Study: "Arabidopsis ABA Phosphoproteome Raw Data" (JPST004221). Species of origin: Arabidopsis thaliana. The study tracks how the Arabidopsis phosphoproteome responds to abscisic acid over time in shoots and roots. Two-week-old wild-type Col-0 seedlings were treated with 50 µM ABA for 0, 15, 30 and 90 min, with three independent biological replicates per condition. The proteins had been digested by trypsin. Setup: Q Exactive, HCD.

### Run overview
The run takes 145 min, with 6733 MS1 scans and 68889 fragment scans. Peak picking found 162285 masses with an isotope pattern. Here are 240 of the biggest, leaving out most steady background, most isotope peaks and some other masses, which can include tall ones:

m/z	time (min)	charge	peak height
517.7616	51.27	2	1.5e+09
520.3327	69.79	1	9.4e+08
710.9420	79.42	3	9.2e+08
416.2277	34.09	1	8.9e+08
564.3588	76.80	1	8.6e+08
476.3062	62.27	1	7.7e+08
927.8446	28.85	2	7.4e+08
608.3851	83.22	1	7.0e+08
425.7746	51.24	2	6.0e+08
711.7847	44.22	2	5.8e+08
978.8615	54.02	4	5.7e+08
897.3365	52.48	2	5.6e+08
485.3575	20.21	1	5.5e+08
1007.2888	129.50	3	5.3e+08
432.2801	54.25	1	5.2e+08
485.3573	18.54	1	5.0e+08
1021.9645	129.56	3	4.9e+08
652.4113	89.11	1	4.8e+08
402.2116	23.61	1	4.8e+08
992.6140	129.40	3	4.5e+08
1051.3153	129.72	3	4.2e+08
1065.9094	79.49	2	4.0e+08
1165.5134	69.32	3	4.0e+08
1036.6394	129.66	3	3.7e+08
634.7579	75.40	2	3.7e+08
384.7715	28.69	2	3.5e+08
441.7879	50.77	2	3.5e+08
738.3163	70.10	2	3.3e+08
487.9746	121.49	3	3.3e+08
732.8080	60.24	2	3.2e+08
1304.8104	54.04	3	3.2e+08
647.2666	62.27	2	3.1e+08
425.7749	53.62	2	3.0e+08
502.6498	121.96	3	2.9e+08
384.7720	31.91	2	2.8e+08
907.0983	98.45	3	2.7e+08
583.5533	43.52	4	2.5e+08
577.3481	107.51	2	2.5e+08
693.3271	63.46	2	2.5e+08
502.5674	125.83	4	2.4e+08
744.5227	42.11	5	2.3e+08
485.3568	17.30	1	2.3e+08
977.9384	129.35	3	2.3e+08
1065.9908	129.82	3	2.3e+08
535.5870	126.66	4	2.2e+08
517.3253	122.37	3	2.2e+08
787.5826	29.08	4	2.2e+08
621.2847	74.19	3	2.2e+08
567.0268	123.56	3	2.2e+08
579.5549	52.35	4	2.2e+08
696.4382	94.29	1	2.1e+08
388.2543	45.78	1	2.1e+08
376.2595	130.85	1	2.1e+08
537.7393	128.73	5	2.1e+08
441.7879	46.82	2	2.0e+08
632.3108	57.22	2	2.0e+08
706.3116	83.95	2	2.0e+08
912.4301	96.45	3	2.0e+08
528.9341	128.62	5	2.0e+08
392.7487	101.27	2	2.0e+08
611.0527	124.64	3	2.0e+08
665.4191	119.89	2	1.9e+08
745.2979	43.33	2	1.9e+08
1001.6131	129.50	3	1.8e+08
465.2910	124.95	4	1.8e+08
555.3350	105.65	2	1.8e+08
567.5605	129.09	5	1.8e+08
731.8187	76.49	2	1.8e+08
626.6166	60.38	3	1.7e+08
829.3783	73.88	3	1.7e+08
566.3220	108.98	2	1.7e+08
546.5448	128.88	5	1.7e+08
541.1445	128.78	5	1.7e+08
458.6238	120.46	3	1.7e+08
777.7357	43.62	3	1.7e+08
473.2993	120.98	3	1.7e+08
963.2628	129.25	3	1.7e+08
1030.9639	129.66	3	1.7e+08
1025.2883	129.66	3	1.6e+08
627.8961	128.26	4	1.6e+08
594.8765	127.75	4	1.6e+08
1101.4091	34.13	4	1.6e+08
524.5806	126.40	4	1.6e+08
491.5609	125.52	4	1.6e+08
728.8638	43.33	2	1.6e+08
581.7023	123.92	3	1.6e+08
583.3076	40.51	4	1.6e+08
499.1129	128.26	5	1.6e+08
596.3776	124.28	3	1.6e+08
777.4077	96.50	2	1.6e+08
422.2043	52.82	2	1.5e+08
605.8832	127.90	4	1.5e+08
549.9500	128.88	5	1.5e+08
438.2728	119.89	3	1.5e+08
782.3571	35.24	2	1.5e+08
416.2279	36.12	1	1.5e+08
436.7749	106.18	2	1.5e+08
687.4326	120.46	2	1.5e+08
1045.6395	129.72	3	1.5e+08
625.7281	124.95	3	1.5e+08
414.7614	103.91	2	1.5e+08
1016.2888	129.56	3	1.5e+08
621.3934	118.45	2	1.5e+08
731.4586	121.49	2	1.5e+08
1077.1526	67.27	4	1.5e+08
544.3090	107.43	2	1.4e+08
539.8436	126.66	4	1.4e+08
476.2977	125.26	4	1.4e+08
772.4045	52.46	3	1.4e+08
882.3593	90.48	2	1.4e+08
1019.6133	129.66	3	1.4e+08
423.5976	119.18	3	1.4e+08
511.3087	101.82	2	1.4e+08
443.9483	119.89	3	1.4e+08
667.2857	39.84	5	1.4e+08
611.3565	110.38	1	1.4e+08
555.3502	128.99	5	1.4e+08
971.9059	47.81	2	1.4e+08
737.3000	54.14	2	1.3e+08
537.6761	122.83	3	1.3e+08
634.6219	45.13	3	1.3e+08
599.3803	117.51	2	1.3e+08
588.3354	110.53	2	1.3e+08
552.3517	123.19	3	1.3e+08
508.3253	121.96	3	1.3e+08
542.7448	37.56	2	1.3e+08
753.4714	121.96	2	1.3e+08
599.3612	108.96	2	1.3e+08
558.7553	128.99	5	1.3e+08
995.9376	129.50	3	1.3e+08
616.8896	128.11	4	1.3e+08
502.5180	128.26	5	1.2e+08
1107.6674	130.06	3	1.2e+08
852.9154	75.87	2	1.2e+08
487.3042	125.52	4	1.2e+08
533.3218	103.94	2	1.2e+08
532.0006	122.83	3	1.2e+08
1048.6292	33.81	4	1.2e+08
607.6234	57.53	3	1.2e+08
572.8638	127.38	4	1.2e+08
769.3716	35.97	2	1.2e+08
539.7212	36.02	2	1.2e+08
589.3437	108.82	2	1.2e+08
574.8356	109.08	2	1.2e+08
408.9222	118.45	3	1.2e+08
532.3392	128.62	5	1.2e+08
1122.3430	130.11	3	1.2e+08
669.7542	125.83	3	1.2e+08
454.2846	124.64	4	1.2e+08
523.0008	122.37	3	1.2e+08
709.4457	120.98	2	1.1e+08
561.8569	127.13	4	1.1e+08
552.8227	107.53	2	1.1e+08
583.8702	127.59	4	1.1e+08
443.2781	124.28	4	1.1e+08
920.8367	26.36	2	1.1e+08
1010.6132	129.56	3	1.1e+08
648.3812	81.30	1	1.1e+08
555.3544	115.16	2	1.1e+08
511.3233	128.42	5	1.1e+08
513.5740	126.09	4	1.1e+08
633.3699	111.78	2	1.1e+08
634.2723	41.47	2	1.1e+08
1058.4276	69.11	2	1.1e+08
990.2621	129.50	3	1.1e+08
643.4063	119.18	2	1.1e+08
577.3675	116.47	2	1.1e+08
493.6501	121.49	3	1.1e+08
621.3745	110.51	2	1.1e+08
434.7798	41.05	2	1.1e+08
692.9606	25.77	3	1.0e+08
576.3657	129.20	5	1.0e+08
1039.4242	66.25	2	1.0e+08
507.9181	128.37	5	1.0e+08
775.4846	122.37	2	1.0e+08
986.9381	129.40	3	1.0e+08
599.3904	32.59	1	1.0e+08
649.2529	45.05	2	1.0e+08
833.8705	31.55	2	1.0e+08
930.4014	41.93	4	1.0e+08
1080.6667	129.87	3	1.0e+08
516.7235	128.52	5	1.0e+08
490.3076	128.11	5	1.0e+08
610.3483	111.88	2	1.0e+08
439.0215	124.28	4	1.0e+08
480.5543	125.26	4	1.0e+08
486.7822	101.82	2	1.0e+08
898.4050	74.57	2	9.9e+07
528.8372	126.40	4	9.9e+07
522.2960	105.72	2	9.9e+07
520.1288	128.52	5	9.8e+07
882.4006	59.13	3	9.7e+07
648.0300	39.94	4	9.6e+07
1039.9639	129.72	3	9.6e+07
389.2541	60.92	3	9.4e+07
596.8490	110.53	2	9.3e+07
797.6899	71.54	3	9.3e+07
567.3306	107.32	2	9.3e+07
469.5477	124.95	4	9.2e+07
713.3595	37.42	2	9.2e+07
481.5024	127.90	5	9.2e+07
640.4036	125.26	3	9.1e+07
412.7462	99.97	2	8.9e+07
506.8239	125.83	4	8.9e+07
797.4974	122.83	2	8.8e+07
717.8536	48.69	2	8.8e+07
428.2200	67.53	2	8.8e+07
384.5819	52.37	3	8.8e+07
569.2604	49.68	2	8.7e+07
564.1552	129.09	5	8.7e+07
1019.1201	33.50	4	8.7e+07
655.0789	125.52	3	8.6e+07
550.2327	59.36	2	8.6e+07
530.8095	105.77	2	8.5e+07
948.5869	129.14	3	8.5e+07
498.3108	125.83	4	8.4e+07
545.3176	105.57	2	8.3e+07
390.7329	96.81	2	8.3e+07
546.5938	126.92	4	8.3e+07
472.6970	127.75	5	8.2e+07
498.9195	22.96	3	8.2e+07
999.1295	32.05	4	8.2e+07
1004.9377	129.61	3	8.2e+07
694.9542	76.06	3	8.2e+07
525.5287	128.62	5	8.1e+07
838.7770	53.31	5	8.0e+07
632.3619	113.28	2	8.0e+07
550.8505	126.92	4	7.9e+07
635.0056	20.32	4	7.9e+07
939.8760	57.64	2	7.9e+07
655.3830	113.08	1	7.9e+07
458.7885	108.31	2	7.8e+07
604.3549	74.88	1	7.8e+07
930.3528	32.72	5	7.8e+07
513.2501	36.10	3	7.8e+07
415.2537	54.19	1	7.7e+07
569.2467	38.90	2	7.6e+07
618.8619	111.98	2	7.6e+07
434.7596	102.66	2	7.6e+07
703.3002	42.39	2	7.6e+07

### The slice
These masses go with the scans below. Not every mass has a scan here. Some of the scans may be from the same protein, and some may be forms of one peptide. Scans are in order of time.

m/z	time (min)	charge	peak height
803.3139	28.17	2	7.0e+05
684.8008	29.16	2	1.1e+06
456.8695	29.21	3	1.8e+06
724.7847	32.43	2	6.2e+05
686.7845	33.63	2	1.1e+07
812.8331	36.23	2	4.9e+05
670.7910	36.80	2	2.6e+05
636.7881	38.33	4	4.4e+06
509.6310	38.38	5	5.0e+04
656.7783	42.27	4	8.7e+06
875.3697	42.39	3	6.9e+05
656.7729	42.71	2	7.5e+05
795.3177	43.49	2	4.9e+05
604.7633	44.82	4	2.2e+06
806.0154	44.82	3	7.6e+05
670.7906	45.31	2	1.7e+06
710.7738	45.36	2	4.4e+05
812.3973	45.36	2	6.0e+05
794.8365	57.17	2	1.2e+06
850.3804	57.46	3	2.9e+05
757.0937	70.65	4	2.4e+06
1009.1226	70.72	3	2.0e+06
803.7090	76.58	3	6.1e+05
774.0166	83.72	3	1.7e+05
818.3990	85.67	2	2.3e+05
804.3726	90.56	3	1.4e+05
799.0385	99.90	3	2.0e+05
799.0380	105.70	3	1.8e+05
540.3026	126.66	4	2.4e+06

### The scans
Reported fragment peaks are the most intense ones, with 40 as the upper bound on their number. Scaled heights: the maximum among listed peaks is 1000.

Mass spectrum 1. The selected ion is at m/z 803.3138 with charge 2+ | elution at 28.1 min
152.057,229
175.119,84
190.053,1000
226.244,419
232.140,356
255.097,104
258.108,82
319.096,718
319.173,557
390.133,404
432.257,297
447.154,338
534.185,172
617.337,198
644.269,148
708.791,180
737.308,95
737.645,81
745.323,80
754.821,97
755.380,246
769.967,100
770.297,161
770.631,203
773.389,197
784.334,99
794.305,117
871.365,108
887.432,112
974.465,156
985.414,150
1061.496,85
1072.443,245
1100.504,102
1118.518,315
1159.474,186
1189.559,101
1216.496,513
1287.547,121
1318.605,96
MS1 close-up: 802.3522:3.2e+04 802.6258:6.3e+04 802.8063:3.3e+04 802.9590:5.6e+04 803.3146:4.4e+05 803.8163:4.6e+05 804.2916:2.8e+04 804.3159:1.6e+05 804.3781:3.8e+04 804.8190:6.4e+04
Match: (ac)-M(ox)EAGSSNSS(ph)GQLSGR, probability 95%
Protein: Guanine nucleotide-binding protein subunit gamma 2 (GG2, Q93V47)
Ions assigned:
mz,ion
190.053,b1
319.096,b2
319.173,y3
1216.496,y12
390.133,b3
232.140,y2
447.154,b4
1118.518,y12-H3PO4
432.257,y4
1072.443,y10
617.337,y6
773.389,y8-H3PO4
1159.474,y11
708.791,y14++
534.185,b5
974.465,y10-H3PO4
985.414,y9
644.269,y13++
794.305,p-H2O++
887.432,y9-H3PO4
871.365,y8
255.097,b2-CH4SO
1189.559,y13-H3PO4
784.334,y7
1318.605,y14-H3PO4
1061.496,y11-H3PO4
175.119,y1
258.108,int(EAG)

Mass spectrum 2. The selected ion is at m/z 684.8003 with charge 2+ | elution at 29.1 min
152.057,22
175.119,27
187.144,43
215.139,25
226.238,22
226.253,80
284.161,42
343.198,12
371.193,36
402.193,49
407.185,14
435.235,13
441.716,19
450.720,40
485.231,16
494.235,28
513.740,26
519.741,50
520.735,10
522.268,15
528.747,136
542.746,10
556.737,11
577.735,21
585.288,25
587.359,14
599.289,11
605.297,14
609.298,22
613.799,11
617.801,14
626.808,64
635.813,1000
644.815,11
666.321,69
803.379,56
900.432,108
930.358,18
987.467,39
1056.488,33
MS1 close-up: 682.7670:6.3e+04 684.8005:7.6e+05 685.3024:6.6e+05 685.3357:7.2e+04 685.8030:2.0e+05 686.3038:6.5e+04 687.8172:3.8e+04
Match: TLS(ph)SPHGSSPYR, probability 95% / TLSS(ph)PHGSSPYR, probability 5%
The peaks do not settle the modification site.
Protein: Serine/threonine-protein kinase PBL34 (PBL34, Q9LFP7)
Ions assigned (top candidate):
mz,ion
635.813,p-H3PO4++
528.747,y10-H3PO4++
900.432,y8
666.321,y6
803.379,y7
402.193,y7++
187.144,a2
284.161,b3-H3PO4
450.720,y8++
987.467,y9
371.193,b4-H3PO4
1056.488,y10-H3PO4
494.235,y9++
175.119,y1
215.139,b2
585.288,y11-H3PO4++
609.298,y5
577.735,y10++
441.716,y8-H2O++
485.231,y9-H2O++
522.268,y4
435.235,y3

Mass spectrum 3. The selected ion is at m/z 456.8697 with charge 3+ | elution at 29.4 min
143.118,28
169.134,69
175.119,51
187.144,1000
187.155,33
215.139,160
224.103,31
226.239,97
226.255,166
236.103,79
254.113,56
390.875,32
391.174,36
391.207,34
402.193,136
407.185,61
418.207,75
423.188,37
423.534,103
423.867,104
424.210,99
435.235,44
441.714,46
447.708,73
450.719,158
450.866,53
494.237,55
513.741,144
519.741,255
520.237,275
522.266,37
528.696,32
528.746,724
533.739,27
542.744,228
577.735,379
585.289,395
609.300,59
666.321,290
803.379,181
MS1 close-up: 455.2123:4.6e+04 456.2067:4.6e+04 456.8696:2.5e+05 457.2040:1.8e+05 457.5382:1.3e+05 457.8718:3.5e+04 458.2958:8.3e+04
The same neutral mass as scan 2, in a different charge state and at about the same time. Recurring here: scan 2's y4, y5, y6, y7, y7++, y8++, y9++ and y10++.
Match: TLS(ph)SPHGSSPYR, probability 85% / TLSS(ph)PHGSSPYR, probability 15%
The peaks do not settle the modification site.
Protein: Serine/threonine-protein kinase PBL34 (PBL34, Q9LFP7)
Ions assigned (top candidate):
mz,ion
187.144,a2
528.746,y10-H3PO4++
585.289,y11-H3PO4++
577.735,y10++
666.321,y6
803.379,y7
215.139,b2
450.719,y8++
402.193,y7++
424.210,p-H3PO4+++
418.207,y3-NH3
609.300,y5
494.237,y9++
450.866,p-H2O+++
175.119,y1
441.714,y8-H2O++
435.235,y3
423.188,y11+++
522.266,y4

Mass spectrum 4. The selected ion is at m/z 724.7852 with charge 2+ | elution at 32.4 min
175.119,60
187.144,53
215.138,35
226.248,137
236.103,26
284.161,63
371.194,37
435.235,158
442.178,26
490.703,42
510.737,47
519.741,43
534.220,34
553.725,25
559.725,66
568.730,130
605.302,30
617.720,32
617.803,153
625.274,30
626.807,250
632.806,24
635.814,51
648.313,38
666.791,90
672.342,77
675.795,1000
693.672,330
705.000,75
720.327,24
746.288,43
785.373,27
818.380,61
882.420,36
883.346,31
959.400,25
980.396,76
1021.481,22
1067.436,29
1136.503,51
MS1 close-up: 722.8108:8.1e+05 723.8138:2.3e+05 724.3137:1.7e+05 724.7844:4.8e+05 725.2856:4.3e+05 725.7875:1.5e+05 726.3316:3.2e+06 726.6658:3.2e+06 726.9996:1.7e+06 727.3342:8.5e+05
Compared with scan 3, this peptide measures about 79.97 Da heavier. Recurring here: scan 3's b2, y1 and y3. Shifted by that mass, divided by the ion's charge: scan 3's y6 to 746.288, y7 to 883.346, y7++ to 442.178, y8++ to 490.703, y9++ to 534.220.
Match: TLS(ph)SPHGSS(ph)PYR, probability 85% / TLS(ph)SPHGS(ph)SPYR, probability 10%
The peaks do not settle the modification site.
Protein: Serine/threonine-protein kinase PBL34 (PBL34, Q9LFP7)
Ions assigned (top candidate):
mz,ion
675.795,p-H3PO4++
435.235,y3
568.730,y10-H3PO4++
980.396,y8
284.161,b3-H3PO4
175.119,y1
187.144,a2
746.288,y6
490.703,y8++
648.313,y6-H3PO4
371.194,b4-H3PO4
882.420,y8-H3PO4
215.138,b2
534.220,y9++
617.720,y10++
883.346,y7
625.274,y11-H3PO4++
605.302,b6-H3PO4
1067.436,y9
785.373,y7-H3PO4
442.178,y7++

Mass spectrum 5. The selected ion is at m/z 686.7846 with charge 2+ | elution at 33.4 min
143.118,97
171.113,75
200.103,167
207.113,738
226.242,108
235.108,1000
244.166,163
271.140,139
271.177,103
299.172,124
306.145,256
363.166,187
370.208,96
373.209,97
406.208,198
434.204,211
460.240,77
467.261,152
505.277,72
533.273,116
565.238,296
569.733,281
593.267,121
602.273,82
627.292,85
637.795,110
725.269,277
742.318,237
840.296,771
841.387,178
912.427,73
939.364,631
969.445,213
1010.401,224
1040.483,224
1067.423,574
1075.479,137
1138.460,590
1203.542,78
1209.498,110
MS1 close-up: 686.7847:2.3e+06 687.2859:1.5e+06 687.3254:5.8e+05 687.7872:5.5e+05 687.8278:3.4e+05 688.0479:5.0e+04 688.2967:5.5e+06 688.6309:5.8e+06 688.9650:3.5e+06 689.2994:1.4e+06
Match: YAAGAVDC(cam)PGS(ph)PK, probability 99%
Protein: Mitochondrial Rho GTPase 1 (MIRO1, Q8RXF8)
Ions assigned:
mz,ion
235.108,b2
840.296,y7
207.113,a2
939.364,y8
1138.460,y11
1067.423,y10
565.238,y5
569.733,y11++
725.269,y6
306.145,b3
742.318,y7-H3PO4
1040.483,y11-H3PO4
1010.401,y9
969.445,y10-H3PO4
434.204,b5
406.208,a5
363.166,b4
841.387,y8-H3PO4
200.103,int(AAG)
244.166,y2
467.261,y5-H3PO4
271.140,int(AAGA)
533.273,b6
637.795,p-H3PO4++
1209.498,y12
370.208,y4-H3PO4
627.292,y6-H3PO4
912.427,y9-H3PO4
505.277,a6
Likely interfering peptide: AVQEEDELSPEK (2+, m/z 687.33): b2 171.113, b3 299.172, y3 373.209, y4 460.240, y9 1075.479, y10 1203.542

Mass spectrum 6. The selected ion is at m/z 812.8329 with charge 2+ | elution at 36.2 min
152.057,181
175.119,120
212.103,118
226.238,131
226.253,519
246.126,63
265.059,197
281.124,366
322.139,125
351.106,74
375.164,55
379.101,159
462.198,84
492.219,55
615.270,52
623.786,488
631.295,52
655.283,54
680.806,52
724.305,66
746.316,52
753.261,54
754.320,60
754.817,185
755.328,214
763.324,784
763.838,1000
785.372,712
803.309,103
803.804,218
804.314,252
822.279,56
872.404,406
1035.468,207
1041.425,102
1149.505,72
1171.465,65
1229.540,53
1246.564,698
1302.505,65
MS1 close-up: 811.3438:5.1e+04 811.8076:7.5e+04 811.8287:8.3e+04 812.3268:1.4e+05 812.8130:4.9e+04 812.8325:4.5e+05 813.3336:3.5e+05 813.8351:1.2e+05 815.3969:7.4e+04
Match: S(ph)PNPNYSPGGPAAC(cam)R, probability 99%
Protein: Probable serine/threonine-protein kinase PBL8 (PBL8, Q8GXZ3)
Ions assigned:
mz,ion
763.838,p-H3PO4++
785.372,y8
1246.564,y12
623.786,y12++
872.404,y9
281.124,b3-H3PO4
804.314,p-NH3++
1035.468,y10
265.059,b2
379.101,b3
175.119,y1
212.103,int(PN)
462.198,int(PNYS)
351.106,a3
1149.505,y11
822.279,b7-H2O
375.164,int(PNY)
492.219,b5-H3PO4
753.261,b6
655.283,b6-H3PO4
1229.540,y12-NH3
680.806,y13++
615.270,y12-NH3++
631.295,y6

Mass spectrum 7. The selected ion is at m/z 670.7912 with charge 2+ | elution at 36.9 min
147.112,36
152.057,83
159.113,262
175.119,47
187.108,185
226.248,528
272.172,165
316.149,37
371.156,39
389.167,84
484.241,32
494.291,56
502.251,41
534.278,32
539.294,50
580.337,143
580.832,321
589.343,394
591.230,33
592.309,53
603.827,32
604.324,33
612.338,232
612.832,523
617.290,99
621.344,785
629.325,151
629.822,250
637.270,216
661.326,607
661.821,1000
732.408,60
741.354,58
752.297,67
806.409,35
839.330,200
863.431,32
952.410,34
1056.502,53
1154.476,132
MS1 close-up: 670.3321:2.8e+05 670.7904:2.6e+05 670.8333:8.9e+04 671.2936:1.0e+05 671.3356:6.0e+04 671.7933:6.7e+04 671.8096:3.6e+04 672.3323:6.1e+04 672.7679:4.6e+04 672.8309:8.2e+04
Match: SVSDLSDPST(ph)PR, probability 60% / SVSDLSDPS(ph)TPR, probability 40%
The peaks do not settle the modification site.
Protein: Probable serine/threonine-protein kinase PBL8 (PBL8, Q8GXZ3)
Ions assigned (top candidate):
mz,ion
159.113,a2
637.270,y5
839.330,y7
187.108,b2
272.172,y2
1154.476,y10
389.167,b4
752.297,y6
741.354,y7-H3PO4
1056.502,y10-H3PO4
539.294,y5-H3PO4
175.119,y1
502.251,b5
371.156,b4-H2O
316.149,int(SDL)
952.410,y8
484.241,b5-H2O

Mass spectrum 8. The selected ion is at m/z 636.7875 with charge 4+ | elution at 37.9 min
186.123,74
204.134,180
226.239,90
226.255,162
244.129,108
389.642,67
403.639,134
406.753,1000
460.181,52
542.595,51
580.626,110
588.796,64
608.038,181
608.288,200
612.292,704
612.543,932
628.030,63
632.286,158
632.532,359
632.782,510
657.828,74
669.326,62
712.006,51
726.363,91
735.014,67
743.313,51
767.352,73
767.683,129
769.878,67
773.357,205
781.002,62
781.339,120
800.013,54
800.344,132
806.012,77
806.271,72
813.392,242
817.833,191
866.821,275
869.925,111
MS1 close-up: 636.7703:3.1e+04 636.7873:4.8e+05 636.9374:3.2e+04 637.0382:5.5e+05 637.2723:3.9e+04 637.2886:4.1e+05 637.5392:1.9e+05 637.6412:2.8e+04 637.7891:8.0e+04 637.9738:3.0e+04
Match: KDS(ph)EEHLSSHEEEDERPLIGK, probability 99%
Protein: EamA domain-containing protein (At4g32140, A0A654FUV1)
Ions assigned:
mz,ion
406.753,y7++
612.543,p-H3PO4++++ iso1
612.292,p-H3PO4++++
632.782,p-NH3++++ iso1
632.532,p-NH3++++
866.821,b14++
813.392,y14++
817.833,b14-H3PO4++
204.134,y2
632.286,p-H2O++++
403.639,b6++
800.344,b20+++ iso1
767.683,y19+++
781.339,b19+++ iso1
869.925,y15++
244.129,b2
726.363,y12++
806.012,y20+++
657.828,y11++
186.123,y2-H2O
806.271,b6
769.878,y13++
781.002,b19+++
800.013,b20+++
460.181,b7++
712.006,y18+++
743.313,b18+++
542.595,y14+++

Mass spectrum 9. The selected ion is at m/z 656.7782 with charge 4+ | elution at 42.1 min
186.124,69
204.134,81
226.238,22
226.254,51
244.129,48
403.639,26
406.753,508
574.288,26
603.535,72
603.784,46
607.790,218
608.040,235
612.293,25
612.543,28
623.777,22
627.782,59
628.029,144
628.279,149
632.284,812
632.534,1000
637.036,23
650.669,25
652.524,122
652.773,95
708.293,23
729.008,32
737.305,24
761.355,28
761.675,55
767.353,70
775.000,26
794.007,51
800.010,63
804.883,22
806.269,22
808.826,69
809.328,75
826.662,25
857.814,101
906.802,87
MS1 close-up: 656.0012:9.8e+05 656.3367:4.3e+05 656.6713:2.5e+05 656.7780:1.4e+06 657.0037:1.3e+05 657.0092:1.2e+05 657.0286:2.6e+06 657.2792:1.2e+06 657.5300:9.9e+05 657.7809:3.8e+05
Match: KDS(ph)EEHLS(ph)SHEEEDERPLIGK, probability 45% / KDS(ph)EEHLSS(ph)HEEEDERPLIGK, probability 45%
The peaks do not settle the modification site.
Protein: EamA domain-containing protein (At4g32140, A0A654FUV1)
Ions assigned (top candidate):
mz,ion
632.534,p-H3PO4++++ iso1
632.284,p-H3PO4++++
406.753,y7++
652.524,p-NH3++++
857.814,b14-H3PO4++
652.773,p-NH3++++ iso1
906.802,b14++
204.134,y2
186.124,y2-H2O
244.129,b2
761.355,y13-NH3++
403.639,b6++
826.662,b20+++
708.293,b6-H3PO4
806.269,b6

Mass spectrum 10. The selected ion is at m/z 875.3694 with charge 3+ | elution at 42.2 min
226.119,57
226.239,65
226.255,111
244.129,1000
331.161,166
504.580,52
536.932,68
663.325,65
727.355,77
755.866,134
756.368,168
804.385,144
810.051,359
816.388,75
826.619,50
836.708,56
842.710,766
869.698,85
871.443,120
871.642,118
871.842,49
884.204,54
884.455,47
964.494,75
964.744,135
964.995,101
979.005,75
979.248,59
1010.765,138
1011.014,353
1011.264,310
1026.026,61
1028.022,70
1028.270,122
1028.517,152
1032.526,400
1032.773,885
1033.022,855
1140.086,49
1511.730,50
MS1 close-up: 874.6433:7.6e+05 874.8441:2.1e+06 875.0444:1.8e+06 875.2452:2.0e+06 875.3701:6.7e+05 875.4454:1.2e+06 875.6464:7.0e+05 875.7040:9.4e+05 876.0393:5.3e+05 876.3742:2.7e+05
Match: KDS(ph)EEHLS(ph)SHEEEDERPLIGK, probability 25% / KDS(ph)EEHLSS(ph)HEEEDERPLIGK, probability 25% / KDSEEHLS(ph)S(ph)HEEEDERPLIGK, probability 5%
The peaks do not settle the modification site.
Protein: EamA domain-containing protein (At4g32140, A0A654FUV1), if the peptide is right
Ions assigned (top candidate):
mz,ion
244.129,b2
842.710,p-H3PO4+++
804.385,y14-H3PO4++
869.698,p-NH3+++
226.119,b2-H2O

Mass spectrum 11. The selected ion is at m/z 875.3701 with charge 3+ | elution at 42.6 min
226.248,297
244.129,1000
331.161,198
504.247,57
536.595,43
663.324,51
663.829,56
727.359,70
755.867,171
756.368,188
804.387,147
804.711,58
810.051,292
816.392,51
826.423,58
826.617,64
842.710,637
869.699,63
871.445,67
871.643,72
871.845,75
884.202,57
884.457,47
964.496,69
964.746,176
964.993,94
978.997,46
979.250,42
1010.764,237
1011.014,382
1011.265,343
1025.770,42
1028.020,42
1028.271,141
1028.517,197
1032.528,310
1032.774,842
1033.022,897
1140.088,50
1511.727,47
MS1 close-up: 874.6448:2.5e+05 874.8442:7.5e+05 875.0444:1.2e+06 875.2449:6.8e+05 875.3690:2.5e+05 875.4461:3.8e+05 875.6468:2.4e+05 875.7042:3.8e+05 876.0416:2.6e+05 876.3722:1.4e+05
Match: KDS(ph)EEHLSS(ph)HEEEDERPLIGK, probability 30% / KDS(ph)EEHLS(ph)SHEEEDERPLIGK, probability 25%
The peaks do not settle the modification site.
Protein: EamA domain-containing protein (At4g32140, A0A654FUV1), if the peptide is right
Ions assigned (top candidate):
mz,ion
244.129,b2
842.710,p-H3PO4+++
804.387,y14-H3PO4++
869.699,p-NH3+++

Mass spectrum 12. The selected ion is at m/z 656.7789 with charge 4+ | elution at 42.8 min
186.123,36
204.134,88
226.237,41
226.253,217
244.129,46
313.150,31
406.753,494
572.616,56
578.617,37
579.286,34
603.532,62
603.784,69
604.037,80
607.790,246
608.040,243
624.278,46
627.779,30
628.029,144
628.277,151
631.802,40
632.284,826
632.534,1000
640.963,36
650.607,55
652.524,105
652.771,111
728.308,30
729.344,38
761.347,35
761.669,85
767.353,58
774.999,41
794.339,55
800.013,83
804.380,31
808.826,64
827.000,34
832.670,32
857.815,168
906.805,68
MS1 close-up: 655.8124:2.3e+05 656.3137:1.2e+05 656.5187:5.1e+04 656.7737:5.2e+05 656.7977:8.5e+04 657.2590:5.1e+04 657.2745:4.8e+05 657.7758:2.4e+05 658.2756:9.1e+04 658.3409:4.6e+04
Match: KDS(ph)EEHLS(ph)SHEEEDERPLIGK, probability 40% / KDS(ph)EEHLSS(ph)HEEEDERPLIGK, probability 40% / KDSEEHLS(ph)S(ph)HEEEDERPLIGK, probability 10%
The peaks do not settle the modification site.
Protein: EamA domain-containing protein (At4g32140, A0A654FUV1)
Ions assigned (top candidate):
mz,ion
632.534,p-H3PO4++++ iso1
632.284,p-H3PO4++++
406.753,y7++
857.815,b14-H3PO4++
652.771,p-NH3++++ iso1
652.524,p-NH3++++
204.134,y2
906.805,b14++
244.129,b2
186.123,y2-H2O
832.670,y20+++
804.380,y14-H3PO4++
313.150,b3-H3PO4

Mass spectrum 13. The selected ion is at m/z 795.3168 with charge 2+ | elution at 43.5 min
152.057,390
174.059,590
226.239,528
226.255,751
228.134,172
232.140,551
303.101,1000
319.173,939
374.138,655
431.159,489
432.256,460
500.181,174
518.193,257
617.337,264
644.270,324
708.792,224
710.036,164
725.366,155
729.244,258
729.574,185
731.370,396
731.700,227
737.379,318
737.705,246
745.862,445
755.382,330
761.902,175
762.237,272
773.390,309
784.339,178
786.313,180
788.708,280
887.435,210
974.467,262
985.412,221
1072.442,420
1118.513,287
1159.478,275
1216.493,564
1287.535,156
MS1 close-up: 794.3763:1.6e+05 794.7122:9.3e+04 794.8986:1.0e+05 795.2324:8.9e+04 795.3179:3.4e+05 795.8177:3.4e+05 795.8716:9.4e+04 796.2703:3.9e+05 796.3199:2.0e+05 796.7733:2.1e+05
Relative to scan 1, the neutral mass is about 15.99 Da lighter. Recurring here: that scan's y6, y7, y9, y10, y11, y12, y13++ and y14++. Moved by the same mass: scan 1's b1 to 174.059, b2 to 303.101, b3 to 374.138, b4 to 431.159, b5 to 518.193.
Match: (ac)-MEAGSSNSS(ph)GQLSGR, probability 90% / (ac)-MEAGSSNS(ph)SGQLSGR, probability 10%
The peaks do not settle the modification site.
Protein: Guanine nucleotide-binding protein subunit gamma 2 (GG2, Q93V47)
Ions assigned (top candidate):
mz,ion
303.101,b2
319.173,y3
374.138,b3
174.059,b1
1216.493,y12
232.140,y2
431.159,b4
432.256,y4
1072.442,y10
644.270,y13++
773.390,y8-H3PO4
1118.513,y12-H3PO4
1159.478,y11
617.337,y6
974.467,y10-H3PO4
518.193,b5
708.792,y14++
985.412,y9
887.435,y9-H3PO4
786.313,p-H2O++
784.339,y7
500.181,b5-H2O
1287.535,y13

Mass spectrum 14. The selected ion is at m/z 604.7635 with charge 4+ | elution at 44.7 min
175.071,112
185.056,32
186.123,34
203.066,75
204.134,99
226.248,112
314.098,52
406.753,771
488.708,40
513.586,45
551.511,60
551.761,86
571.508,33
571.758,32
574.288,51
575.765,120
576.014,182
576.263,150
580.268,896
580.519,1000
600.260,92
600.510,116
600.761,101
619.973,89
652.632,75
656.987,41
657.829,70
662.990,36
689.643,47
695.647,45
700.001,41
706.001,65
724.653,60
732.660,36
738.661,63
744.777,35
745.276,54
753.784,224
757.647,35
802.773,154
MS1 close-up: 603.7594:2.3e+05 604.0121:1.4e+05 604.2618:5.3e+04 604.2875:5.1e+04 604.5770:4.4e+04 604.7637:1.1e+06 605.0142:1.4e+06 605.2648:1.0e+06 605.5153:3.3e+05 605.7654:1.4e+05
Match: DSEEHLS(ph)SHEEEDERPLIGK, probability 45% / DSEEHLSS(ph)HEEEDERPLIGK, probability 30% / DS(ph)EEHLSSHEEEDERPLIGK, probability 10%
The peaks do not settle the modification site.
Protein: EamA domain-containing protein (At4g32140, A0A654FUV1)
Ions assigned (top candidate):
mz,ion
580.519,p-H3PO4++++ iso1
580.268,p-H3PO4++++
406.753,y7++
753.784,b13-H3PO4++
802.773,b13++
600.510,p-NH3++++
175.071,a2
600.761,p-NH3++++ iso1
204.134,y2
600.260,p-H2O++++
652.632,y16+++
203.066,b2
657.829,y11++
738.661,y18+++
314.098,b3-H2O
513.586,y13+++
695.647,y17+++
186.123,y2-H2O
185.056,b2-H2O

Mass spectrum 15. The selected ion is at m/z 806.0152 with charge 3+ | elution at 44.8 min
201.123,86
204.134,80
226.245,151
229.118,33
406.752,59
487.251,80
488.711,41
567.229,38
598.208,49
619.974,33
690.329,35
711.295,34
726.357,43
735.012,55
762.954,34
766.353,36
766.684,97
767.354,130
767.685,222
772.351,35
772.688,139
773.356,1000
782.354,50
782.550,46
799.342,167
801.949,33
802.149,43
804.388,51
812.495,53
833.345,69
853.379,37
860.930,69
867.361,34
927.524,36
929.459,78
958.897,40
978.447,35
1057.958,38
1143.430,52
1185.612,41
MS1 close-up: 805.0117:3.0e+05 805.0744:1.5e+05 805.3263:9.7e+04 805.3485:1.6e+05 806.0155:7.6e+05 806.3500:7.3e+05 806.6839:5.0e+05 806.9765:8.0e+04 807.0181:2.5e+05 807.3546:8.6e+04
Against scan 8, the neutral mass is about 128.10 Da lighter. Shared peaks include scan 8's y2, y7++ and y12++.
Match: DSEEHLS(ph)SHEEEDERPLIGK, probability 55% / DSEEHLSS(ph)HEEEDERPLIGK, probability 35%
The peaks do not settle the modification site.
Protein: EamA domain-containing protein (At4g32140, A0A654FUV1)
Ions assigned (top candidate):
mz,ion
773.356,p-H3PO4+++
204.134,y2
929.459,y16-H3PO4++
860.930,y15-H3PO4++
406.752,y7++
812.495,y7
804.388,y14-H3PO4++
598.208,b5
726.357,y12++
1185.612,y10
1057.958,b18-H3PO4++
567.229,b10-H3PO4++
853.379,y14++
927.524,y8
978.447,y16++
711.295,b6

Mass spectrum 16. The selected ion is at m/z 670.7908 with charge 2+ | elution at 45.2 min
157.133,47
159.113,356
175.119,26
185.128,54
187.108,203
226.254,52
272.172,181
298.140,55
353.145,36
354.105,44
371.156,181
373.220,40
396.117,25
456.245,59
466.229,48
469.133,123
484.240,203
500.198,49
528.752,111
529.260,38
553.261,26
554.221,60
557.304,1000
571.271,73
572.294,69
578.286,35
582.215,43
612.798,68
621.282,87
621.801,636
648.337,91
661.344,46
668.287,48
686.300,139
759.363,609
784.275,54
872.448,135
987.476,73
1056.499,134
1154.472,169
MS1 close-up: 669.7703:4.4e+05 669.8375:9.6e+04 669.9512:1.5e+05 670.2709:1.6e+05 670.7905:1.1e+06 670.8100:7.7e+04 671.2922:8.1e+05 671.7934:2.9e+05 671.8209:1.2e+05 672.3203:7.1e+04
Match: SVS(ph)DLSDPSTPR, probability 99%
Protein: Probable serine/threonine-protein kinase PBL8 (PBL8, Q8GXZ3)
Ions assigned:
mz,ion
557.304,y5
621.801,p-H3PO4++
759.363,y7
159.113,a2
187.108,b2
484.240,b5-H3PO4
272.172,y2
371.156,b4-H3PO4
1154.472,y10
686.300,b7-H3PO4
872.448,y8
1056.499,y10-H3PO4
469.133,b4
528.752,y10-H3PO4++
987.476,y9
571.271,b6-H3PO4
554.221,a5
784.275,b7
354.105,b3
582.215,b5
373.220,y3
578.286,y11-H3PO4++
175.119,y1
396.117,int(S(ph)DL)

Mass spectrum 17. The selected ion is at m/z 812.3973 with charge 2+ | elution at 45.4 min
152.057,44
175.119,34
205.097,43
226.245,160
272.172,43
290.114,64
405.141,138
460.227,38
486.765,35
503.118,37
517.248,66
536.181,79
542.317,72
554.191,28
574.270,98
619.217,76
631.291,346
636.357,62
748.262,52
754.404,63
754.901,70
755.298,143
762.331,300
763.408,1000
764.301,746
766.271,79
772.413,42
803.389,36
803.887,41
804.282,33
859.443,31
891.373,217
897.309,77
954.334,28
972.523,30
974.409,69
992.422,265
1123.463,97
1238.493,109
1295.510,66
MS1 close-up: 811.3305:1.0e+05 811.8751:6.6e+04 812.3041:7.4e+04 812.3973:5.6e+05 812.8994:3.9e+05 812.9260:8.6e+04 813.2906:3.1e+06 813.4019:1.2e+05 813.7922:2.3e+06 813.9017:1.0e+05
Match: ANS(ph)SLVLTTDNRPR, probability 65%
Protein: DExH-box ATP-dependent RNA helicase DExH12 (BRR2A, Q9SYP1), if the peptide is right
Ions assigned:
mz,ion
763.408,p-H3PO4++
536.181,b5-NH3
542.317,y4
636.357,y11++
272.172,y2
803.887,p-NH3++
803.389,p-H2O++
486.765,y8++
175.119,y1
859.443,y7
972.523,y8

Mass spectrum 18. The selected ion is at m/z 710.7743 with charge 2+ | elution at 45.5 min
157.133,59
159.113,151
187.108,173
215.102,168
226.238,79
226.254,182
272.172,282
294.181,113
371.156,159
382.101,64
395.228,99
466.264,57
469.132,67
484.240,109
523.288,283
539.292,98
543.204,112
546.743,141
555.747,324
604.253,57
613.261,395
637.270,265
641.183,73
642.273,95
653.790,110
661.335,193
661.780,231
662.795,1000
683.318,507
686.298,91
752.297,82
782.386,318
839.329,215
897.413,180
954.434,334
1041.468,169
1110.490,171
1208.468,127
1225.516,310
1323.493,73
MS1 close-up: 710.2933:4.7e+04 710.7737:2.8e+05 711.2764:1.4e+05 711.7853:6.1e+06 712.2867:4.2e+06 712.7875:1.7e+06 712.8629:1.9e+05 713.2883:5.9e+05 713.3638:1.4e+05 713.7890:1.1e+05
Against scan 16, this peptide measures about 79.97 Da heavier. Shared peaks include that scan's b2, b4 and y2. Moved by the same mass: that scan's y5 to 637.270, y7 to 839.329.
Match: SVS(ph)DLSDPST(ph)PR, probability 65% / SVS(ph)DLSDPS(ph)TPR, probability 25%
The peaks do not settle the modification site.
Protein: Probable serine/threonine-protein kinase PBL8 (PBL8, Q8GXZ3)
Ions assigned (top candidate):
mz,ion
272.172,y2
637.270,y5
661.780,p-H3PO4++
839.329,y7
187.108,b2
371.156,b4-H3PO4
159.113,a2
484.240,b5-H3PO4
539.292,y5-H3PO4
686.298,b7-H3PO4
752.297,y6
469.132,b4
382.101,int(VS(ph)D)

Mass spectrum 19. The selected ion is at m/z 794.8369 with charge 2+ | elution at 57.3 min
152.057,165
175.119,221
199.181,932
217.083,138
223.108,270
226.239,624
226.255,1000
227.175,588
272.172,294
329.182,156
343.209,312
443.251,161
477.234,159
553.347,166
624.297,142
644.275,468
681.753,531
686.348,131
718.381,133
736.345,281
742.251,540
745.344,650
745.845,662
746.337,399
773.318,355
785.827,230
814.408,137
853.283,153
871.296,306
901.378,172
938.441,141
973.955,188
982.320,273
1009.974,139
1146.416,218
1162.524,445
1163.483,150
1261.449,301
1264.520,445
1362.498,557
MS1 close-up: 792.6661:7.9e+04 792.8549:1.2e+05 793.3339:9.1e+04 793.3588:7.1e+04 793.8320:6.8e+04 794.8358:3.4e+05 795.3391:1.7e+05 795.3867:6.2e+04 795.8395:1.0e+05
Match: LITDFQEGGDS(ph)GGGR, probability 99%
Protein: DExH-box ATP-dependent RNA helicase DExH12 (BRR2A, Q9SYP1)
Ions assigned:
mz,ion
199.181,a2
745.845,p-H3PO4++
227.175,b2
1362.498,y13
742.251,y8
681.753,y13++
644.275,y8-H3PO4
1264.520,y13-H3PO4
773.318,y9-H3PO4
871.296,y9
1261.449,y12
982.320,y10-NH3
785.827,p-H2O++
175.119,y1
1146.416,y11
901.378,y10-H3PO4
443.251,b4
477.234,int(ITDF)
853.283,y9-H2O
1163.483,y12-H3PO4
217.083,int(TD)
718.381,b6

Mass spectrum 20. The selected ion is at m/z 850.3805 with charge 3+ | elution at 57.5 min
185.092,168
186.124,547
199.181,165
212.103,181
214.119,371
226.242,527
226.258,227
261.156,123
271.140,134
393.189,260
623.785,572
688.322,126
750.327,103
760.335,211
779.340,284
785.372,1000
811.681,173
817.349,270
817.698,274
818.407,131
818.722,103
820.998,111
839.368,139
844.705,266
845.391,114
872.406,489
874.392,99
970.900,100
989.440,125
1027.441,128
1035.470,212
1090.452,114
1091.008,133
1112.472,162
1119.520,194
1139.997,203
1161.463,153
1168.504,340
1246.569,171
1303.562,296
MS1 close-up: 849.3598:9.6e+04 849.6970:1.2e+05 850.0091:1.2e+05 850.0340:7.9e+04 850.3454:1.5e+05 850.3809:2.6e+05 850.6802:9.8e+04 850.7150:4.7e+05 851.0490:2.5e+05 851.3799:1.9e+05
Compared with scan 6, the neutral mass is about 924.47 Da heavier. Recurring here: that scan's y8, y9, y10, y12 and y12++. Moved by the same mass: that scan's b3 to 1303.562 (b12 here).
Match: NVGPGAIC(cam)RS(ph)PNPNYSPGGPAAC(cam)R, probability 90%
Protein: Probable serine/threonine-protein kinase PBL8 (PBL8, Q8GXZ3)
Ions assigned:
mz,ion
785.372,y8
623.785,y12++
186.124,a2
872.406,y9
214.119,b2
1168.504,y22++
1303.562,b12
779.340,y22+++
844.705,p-NH3+++
393.189,y8++
1035.470,y10
760.335,y21+++
1139.997,y21++
1119.520,y22-H3PO4++
212.103,int(PN)
1246.569,y12
185.092,int(SP)
839.368,b15++
271.140,b3
1091.008,y21-H3PO4++
1027.441,y18++
688.322,y7
970.900,y17++

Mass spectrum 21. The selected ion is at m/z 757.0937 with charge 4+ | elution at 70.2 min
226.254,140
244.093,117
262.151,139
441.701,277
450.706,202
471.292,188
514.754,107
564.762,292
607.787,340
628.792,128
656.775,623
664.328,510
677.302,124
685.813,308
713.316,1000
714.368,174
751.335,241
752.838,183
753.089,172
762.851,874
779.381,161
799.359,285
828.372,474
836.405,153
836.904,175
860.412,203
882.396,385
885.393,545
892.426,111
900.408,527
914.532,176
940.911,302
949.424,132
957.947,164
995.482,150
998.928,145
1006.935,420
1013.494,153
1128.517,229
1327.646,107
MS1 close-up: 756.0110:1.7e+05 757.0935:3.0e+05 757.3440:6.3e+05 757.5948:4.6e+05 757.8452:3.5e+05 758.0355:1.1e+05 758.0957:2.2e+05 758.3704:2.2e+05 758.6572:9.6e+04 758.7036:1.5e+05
Match: ISHSTGSETLDQNMVLGEVS(ph)PKDEESR, probability 90%
Protein: Uncharacterized protein T2E22.5 (T2E22.5, Q9C7B4)
Ions assigned:
mz,ion
713.316,y12++
762.851,y13++
656.775,y11++
885.393,y15++
900.408,b9
664.328,y12-H3PO4++
828.372,y14++
1006.935,y17++
882.396,b9-H2O
607.787,y11-H3PO4++
685.813,b13++
940.911,y16-NH3++
564.762,b11++
799.359,b8
441.701,b9-H2O++
751.335,b14++
1128.517,b11
860.412,y7
450.706,b9++
752.838,p-NH3++++
836.904,y15-H3PO4++ iso1
753.089,p-NH3++++ iso1
957.947,y17-H3PO4++
779.381,y14-H3PO4++
836.405,y15-H3PO4++
1013.494,b10
995.482,b10-H2O
262.151,y2
949.424,y16++
628.792,b12++
677.302,b13-NH3++
244.093,int(DQ)
514.754,y9-H3PO4++
1327.646,y12-H3PO4

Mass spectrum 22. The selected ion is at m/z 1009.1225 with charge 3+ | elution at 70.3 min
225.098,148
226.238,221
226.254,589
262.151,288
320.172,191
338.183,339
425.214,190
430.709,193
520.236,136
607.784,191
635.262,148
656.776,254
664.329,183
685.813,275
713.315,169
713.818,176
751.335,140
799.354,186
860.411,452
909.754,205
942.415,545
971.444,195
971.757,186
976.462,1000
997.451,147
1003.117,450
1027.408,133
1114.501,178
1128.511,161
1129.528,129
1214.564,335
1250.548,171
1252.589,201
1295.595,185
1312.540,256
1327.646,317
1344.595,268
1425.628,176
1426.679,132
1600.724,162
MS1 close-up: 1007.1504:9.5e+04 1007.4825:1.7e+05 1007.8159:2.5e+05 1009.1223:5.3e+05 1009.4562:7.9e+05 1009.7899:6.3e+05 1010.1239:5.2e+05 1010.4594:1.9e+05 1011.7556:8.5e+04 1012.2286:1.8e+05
Same neutral mass as scan 21, at another charge and at about the same time. Recurring here: that scan's b8, b11, b13++, b14++, y2, y7, y11++ and y12++.
Match: ISHSTGSETLDQNMVLGEVS(ph)PKDEESR, probability 99%
Protein: Uncharacterized protein T2E22.5 (T2E22.5, Q9C7B4)
Ions assigned:
mz,ion
976.462,p-H3PO4+++
942.415,y25+++
860.411,y7
1003.117,p-H2O+++
338.183,b3
1214.564,y11-H3PO4
1327.646,y12-H3PO4
262.151,y2
685.813,b13++
1344.595,y24++
1312.540,y11
656.776,y11++
430.709,y7++
607.784,y11-H3PO4++
320.172,b3-H2O
425.214,b4
799.354,b8
1295.595,y24-H3PO4++
664.329,y12-H3PO4++
1425.628,y12
713.818,y12++ iso1
1250.548,y22++
713.315,y12++
1600.724,b15
1128.511,b11
635.262,y5
225.098,int(SH)
751.335,b14++
520.236,y4
1027.408,y8
1129.528,y20-H3PO4++

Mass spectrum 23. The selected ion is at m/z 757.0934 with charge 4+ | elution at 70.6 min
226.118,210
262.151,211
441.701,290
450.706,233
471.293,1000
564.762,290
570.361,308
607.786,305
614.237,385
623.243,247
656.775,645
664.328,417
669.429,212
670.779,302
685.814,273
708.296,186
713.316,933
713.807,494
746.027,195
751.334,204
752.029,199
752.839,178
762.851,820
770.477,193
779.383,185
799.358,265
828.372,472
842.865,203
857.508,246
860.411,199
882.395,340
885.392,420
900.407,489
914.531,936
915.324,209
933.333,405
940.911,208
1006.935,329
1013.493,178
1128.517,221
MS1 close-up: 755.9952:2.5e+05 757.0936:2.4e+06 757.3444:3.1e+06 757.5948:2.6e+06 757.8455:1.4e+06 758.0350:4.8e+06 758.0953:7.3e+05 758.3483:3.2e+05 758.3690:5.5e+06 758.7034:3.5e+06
The same neutral mass as scan 22, in a different charge state and at about the same time. Recurring here: scan 22's b8, b11, b13++, b14++, y2, y7, y11++ and y12++.
Match: ISHSTGSETLDQNMVLGEVS(ph)PKDEESR, probability 90%
Protein: Uncharacterized protein T2E22.5 (T2E22.5, Q9C7B4)
Ions assigned:
mz,ion
713.316,y12++
762.851,y13++
656.775,y11++
900.407,b9
828.372,y14++
885.392,y15++
664.328,y12-H3PO4++
882.395,b9-H2O
1006.935,y17++
607.786,y11-H3PO4++
564.762,b11++
441.701,b9-H2O++
685.814,b13++
799.358,b8
450.706,b9++
1128.517,b11
262.151,y2
940.911,y16-NH3++
751.334,b14++
860.411,y7
779.383,y14-H3PO4++
1013.493,b10
752.839,p-NH3++++

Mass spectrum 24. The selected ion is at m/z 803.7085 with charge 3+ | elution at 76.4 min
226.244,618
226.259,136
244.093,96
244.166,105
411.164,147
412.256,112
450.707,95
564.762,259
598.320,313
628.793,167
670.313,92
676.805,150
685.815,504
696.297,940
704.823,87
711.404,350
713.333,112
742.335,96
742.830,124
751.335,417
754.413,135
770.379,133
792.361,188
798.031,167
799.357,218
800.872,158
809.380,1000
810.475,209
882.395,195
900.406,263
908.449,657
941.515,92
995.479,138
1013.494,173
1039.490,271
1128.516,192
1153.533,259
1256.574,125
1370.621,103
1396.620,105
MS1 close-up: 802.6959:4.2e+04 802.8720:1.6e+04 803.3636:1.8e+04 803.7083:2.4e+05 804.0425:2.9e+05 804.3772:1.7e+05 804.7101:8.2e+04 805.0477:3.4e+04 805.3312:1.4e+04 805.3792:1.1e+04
Compared with scan 23, the neutral mass is about 616.24 Da lighter. Recurring here: that scan's b8, b9, b9++, b10, b11, b11++, b13++ and b14++. Shifted by that mass: that scan's y7 to 244.166 (y2 here).
Match: ISHSTGSETLDQNMVLGEVS(ph)PK, probability 99%
Protein: Uncharacterized protein T2E22.5 (T2E22.5, Q9C7B4)
Ions assigned:
mz,ion
809.380,y7
696.297,y6
908.449,y8
685.815,b13++
751.335,b14++
711.404,y7-H3PO4
598.320,y6-H3PO4
1039.490,y9
900.406,b9
1153.533,y10
564.762,b11++
799.357,b8
810.475,y8-H3PO4
882.395,b9-H2O
1128.516,b11
792.361,y7-NH3
1013.494,b10
628.793,b12++
798.031,p-NH3+++
800.872,b15++
676.805,b13-H2O++
411.164,y3
995.479,b10-H2O
1256.574,b12
742.830,b14-H2O++ iso1
412.256,y4-H3PO4
1396.620,y12
244.166,y2
1370.621,b13
244.093,int(DQ)
742.335,b14-H2O++
450.707,b9++
670.313,b7
941.515,y9-H3PO4

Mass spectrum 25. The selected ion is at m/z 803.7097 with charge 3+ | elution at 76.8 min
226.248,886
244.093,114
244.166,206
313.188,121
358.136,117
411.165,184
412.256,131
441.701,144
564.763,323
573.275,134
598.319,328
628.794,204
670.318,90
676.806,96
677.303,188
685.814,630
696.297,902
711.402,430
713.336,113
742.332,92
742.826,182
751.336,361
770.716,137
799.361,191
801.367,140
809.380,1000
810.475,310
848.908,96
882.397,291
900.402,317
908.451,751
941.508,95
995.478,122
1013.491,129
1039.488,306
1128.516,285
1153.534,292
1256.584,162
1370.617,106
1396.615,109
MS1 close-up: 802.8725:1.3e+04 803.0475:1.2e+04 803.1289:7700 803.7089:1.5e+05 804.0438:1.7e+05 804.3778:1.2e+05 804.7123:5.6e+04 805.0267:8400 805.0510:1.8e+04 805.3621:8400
The same precursor as scan 24 and at about the same time. Recurring here: scan 24's y2, y3, y6, y7, y8, y9, y10 and y12.
Match: ISHSTGSETLDQNMVLGEVS(ph)PK, probability 99%
Protein: Uncharacterized protein T2E22.5 (T2E22.5, Q9C7B4)
Ions assigned:
mz,ion
809.380,y7
696.297,y6
908.451,y8
685.814,b13++
711.402,y7-H3PO4
751.336,b14++
598.319,y6-H3PO4
564.763,b11++
900.402,b9
810.475,y8-H3PO4
1039.488,y9
1153.534,y10
882.397,b9-H2O
1128.516,b11
244.166,y2
628.794,b12++
799.361,b8
677.303,b13-NH3++
411.165,y3
742.826,b14-NH3++
1256.584,b12
441.701,b9-H2O++
412.256,y4-H3PO4
1013.491,b10
995.478,b10-H2O
313.188,y3-H3PO4
358.136,int(DQN)
244.093,int(DQ)
1396.615,y12
1370.617,b13
676.806,b13-H2O++
941.508,y9-H3PO4
742.332,b14-H2O++
670.318,b7

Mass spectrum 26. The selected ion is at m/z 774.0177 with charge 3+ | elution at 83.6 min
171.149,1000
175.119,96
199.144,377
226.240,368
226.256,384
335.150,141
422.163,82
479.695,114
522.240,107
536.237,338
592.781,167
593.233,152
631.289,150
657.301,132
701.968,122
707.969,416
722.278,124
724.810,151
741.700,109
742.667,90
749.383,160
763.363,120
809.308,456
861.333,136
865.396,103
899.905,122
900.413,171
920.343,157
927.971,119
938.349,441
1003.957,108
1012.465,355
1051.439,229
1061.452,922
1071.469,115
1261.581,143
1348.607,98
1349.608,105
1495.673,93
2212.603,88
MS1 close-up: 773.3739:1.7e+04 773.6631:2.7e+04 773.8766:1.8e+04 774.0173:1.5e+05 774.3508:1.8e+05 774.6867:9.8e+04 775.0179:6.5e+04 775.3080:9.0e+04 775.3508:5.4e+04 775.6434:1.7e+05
Match: VVPQS(ph)PHFSPLLESEEEC(cam)R, probability 99%
Protein: DUF724 domain-containing protein 7 (DUF7, Q8H0V4)
Ions assigned:
mz,ion
171.149,a2
1061.452,y17++
809.308,y6
938.349,y7
707.969,y17+++
199.144,b2
1012.465,y17-H3PO4++
1051.439,y8
900.413,y15-H3PO4++ iso1
920.343,y7-H2O
593.233,y4
631.289,y10++
1261.581,y10
335.150,y2
722.278,y5
899.905,y15-H3PO4++
1349.608,y11 iso1
865.396,y14++
1348.607,y11
175.119,y1
1495.673,y12

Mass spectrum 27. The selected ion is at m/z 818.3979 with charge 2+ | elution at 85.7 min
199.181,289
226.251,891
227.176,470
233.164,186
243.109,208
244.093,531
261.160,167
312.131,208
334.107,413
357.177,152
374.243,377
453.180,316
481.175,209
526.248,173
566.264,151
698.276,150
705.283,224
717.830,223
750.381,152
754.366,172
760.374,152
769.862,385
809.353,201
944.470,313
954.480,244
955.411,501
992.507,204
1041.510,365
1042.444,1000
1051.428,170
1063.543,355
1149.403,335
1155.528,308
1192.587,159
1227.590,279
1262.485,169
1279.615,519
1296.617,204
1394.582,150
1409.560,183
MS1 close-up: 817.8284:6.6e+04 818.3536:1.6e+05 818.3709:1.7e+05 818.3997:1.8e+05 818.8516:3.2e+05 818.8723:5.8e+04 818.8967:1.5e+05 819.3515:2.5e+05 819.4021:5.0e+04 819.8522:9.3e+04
Match: DGALSEAELNDFQVK, probability 99%
Protein: Mitochondrial Rho GTPase 1 (MIRO1, Q8RXF8)
Ions assigned:
mz,ion
244.093,b3
1279.615,y11
374.243,y3
1063.543,y9
992.507,y8
1192.587,y10
357.177,b4
750.381,y6

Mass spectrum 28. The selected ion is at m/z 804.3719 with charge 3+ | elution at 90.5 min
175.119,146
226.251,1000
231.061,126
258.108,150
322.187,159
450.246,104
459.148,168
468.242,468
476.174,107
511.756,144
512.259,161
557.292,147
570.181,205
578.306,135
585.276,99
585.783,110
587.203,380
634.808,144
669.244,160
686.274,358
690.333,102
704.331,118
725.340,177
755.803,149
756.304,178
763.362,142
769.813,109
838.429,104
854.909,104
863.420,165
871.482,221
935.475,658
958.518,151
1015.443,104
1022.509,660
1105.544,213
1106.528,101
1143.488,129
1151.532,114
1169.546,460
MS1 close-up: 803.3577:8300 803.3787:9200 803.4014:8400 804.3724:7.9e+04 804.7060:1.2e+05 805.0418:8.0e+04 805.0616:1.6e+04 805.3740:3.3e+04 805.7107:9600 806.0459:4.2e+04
Match: DDNNQVSLEQVM(ox)SPIM(ox)QQFR, probability 99%
Protein: Mitochondrial Rho GTPase 1 (MIRO1, Q8RXF8)
Ions assigned:
mz,ion
1022.509,y8
935.475,y7
468.242,y7++
1169.546,y9
587.203,b5
686.274,b6
871.482,y7-CH4SO
1105.544,y9-CH4SO
570.181,b5-NH3
725.340,y5
459.148,b4
863.420,y14++
512.259,y8++ iso1
669.244,b6-NH3
322.187,y2
258.108,int(EQ)
175.119,y1
511.756,y8++
634.808,y10++
763.362,y12++
578.306,y4
1143.488,b10
231.061,b2
1151.532,y9-H2O
585.783,y9++ iso1
838.429,y6
1015.443,b9
854.909,y14-NH3++
450.246,y3
690.333,y11-NH3++
585.276,y9++

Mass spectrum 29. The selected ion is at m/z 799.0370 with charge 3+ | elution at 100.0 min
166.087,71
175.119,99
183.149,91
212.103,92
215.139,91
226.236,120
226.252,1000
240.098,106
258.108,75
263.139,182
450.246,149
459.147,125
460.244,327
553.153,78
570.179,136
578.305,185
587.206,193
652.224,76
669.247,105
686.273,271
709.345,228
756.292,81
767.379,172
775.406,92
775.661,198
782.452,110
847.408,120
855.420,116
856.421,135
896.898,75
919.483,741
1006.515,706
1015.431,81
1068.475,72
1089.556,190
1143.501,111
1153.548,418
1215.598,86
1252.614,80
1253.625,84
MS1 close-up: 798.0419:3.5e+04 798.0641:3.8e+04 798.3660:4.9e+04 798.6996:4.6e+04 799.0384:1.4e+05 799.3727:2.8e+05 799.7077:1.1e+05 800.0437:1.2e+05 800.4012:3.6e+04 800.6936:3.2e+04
Compared with scan 28, the neutral mass is about 16.00 Da lighter. Recurring here: that scan's b4, b5, b6, b9, b10, y1, y3 and y4. Moved by the same mass, divided by the ion's charge: scan 28's y5 to 709.345, y7 to 919.483, y7++ to 460.244, y8 to 1006.515, y9 to 1153.548.
Match: DDNNQVSLEQVM(ox)SPIMQQFR, probability 99%
Protein: Mitochondrial Rho GTPase 1 (MIRO1, Q8RXF8)
Ions assigned:
mz,ion
919.483,y7
1006.515,y8
1153.548,y9
460.244,y7++
686.273,b6
709.345,y5
587.206,b5
1089.556,y9-CH4SO
578.305,y4
450.246,y3
570.179,b5-NH3
459.147,b4
855.420,y14++
1143.501,b10
240.098,int(EQ-H2O)
669.247,b6-NH3
175.119,y1
1253.625,y10 iso1
1015.431,b9
1252.614,y10
258.108,int(EQ)

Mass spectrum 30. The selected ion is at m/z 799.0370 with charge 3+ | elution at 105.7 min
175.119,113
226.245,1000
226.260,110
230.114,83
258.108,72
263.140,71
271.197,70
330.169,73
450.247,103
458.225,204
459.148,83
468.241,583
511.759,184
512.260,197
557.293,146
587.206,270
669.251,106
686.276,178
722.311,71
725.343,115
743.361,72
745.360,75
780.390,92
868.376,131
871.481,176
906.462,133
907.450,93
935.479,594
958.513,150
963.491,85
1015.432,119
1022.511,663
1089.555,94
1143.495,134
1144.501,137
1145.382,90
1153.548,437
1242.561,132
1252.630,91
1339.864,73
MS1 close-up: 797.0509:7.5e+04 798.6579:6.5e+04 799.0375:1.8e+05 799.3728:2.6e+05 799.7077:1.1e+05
Same precursor as scan 29, but 6 min later. A modification may sit on another residue here, which would move the fragments between the two sites. Recurring here: that scan's b5, b6, b9, b10, y1, y3, y9 and y10.
Match: DDNNQVSLEQVMSPIM(ox)QQFR, probability 99%
Protein: Mitochondrial Rho GTPase 1 (MIRO1, Q8RXF8)
Ions assigned:
mz,ion
1022.511,y8
935.479,y7
468.241,y7++
1153.548,y9
587.206,b5
458.225,int(SLEQ)
512.260,y8++ iso1
511.759,y8++
686.276,b6
871.481,y7-CH4SO
958.513,y8-CH4SO
1144.501,b10 iso1
1143.495,b10
1242.561,b11
868.376,b8-H2O
1015.432,b9
725.343,y5
175.119,y1
669.251,b6-NH3
450.247,y3
1089.555,y9-CH4SO
1252.630,y10
459.148,b4
230.114,int(EQ-CO)
330.169,int(SLE)
258.108,int(EQ)

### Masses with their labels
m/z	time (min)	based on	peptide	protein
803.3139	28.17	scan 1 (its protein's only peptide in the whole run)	(ac)-M(ox)EAGSSNSS(ph)GQLSGR	GG2 (rests on one peptide)
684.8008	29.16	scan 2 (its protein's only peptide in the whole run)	TLS(ph)SPHGSSPYR (site uncertain)	PBL34 (rests on one peptide)
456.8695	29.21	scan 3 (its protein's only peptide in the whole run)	TLS(ph)SPHGSSPYR (site uncertain)	PBL34 (rests on one peptide)
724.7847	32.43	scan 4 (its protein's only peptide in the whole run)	TLS(ph)SPHGSS(ph)PYR (site uncertain)	PBL34 (rests on one peptide)
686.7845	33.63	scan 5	YAAGAVDC(cam)PGS(ph)PK	MIRO1
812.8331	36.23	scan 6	S(ph)PNPNYSPGGPAAC(cam)R	PBL8
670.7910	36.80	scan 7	SVSDLSDPST(ph)PR (site uncertain)	PBL8
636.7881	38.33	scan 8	KDS(ph)EEHLSSHEEEDERPLIGK	EamA domain-containing protein (A0A654FUV1)
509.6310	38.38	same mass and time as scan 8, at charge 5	KDS(ph)EEHLSSHEEEDERPLIGK	EamA domain-containing protein (A0A654FUV1)
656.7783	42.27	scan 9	KDS(ph)EEHLS(ph)SHEEEDERPLIGK (site uncertain)	EamA domain-containing protein (A0A654FUV1)
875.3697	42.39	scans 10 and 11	KDS(ph)EEHLSS(ph)HEEEDERPLIGK (only a guess)	EamA domain-containing protein (A0A654FUV1), if the peptide is right
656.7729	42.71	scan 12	KDS(ph)EEHLS(ph)SHEEEDERPLIGK (site uncertain)	EamA domain-containing protein (A0A654FUV1)
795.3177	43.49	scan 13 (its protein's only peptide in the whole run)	(ac)-MEAGSSNSS(ph)GQLSGR (site uncertain)	GG2 (rests on one peptide)
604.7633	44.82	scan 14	DSEEHLS(ph)SHEEEDERPLIGK (site uncertain)	EamA domain-containing protein (A0A654FUV1)
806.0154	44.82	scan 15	DSEEHLS(ph)SHEEEDERPLIGK (site uncertain)	EamA domain-containing protein (A0A654FUV1)
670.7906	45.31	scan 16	SVS(ph)DLSDPSTPR	PBL8
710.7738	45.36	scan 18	SVS(ph)DLSDPST(ph)PR (site uncertain)	PBL8
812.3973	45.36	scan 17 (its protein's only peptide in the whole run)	ANS(ph)SLVLTTDNRPR (uncertain)	BRR2A, if the peptide is right (rests on one peptide)
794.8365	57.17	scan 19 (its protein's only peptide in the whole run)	LITDFQEGGDS(ph)GGGR	BRR2A (rests on one peptide)
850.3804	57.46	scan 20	NVGPGAIC(cam)RS(ph)PNPNYSPGGPAAC(cam)R	PBL8
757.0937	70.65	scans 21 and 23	ISHSTGSETLDQNMVLGEVS(ph)PKDEESR	T2E22.5
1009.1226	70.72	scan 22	ISHSTGSETLDQNMVLGEVS(ph)PKDEESR	T2E22.5
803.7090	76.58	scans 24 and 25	ISHSTGSETLDQNMVLGEVS(ph)PK	T2E22.5
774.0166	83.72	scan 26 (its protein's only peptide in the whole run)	VVPQS(ph)PHFSPLLESEEEC(cam)R	DUF7 (rests on one peptide)
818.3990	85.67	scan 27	DGALSEAELNDFQVK	MIRO1
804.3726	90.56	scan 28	DDNNQVSLEQVM(ox)SPIM(ox)QQFR	MIRO1
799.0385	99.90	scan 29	DDNNQVSLEQVM(ox)SPIMQQFR	MIRO1
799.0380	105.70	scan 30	DDNNQVSLEQVMSPIM(ox)QQFR	MIRO1
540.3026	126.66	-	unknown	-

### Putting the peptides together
- Scans 5, 27, 28, 29 and 30: 3 peptides of Mitochondrial Rho GTPase 1 (MIRO1, Q8RXF8). These scans cover residues 4-16, 134-153 and 215-229 of its 648 residues.
- Scans 6, 7, 16, 18 and 20: 3 peptides of Probable serine/threonine-protein kinase PBL8 (PBL8, Q8GXZ3). These scans cover residues 29-40 and 385-408 of its 410 residues.
- Scans 8, 9, 12, 14 and 15: 2 peptides of EamA domain-containing protein (At4g32140, A0A654FUV1). These scans cover residues 105-125 of its 394 residues. Scans 10 and 11 may belong here too.
- Scans 21, 22, 23, 24 and 25: 2 peptides of Uncharacterized protein T2E22.5 (T2E22.5, Q9C7B4). These scans cover residues 302-328 of its 674 residues.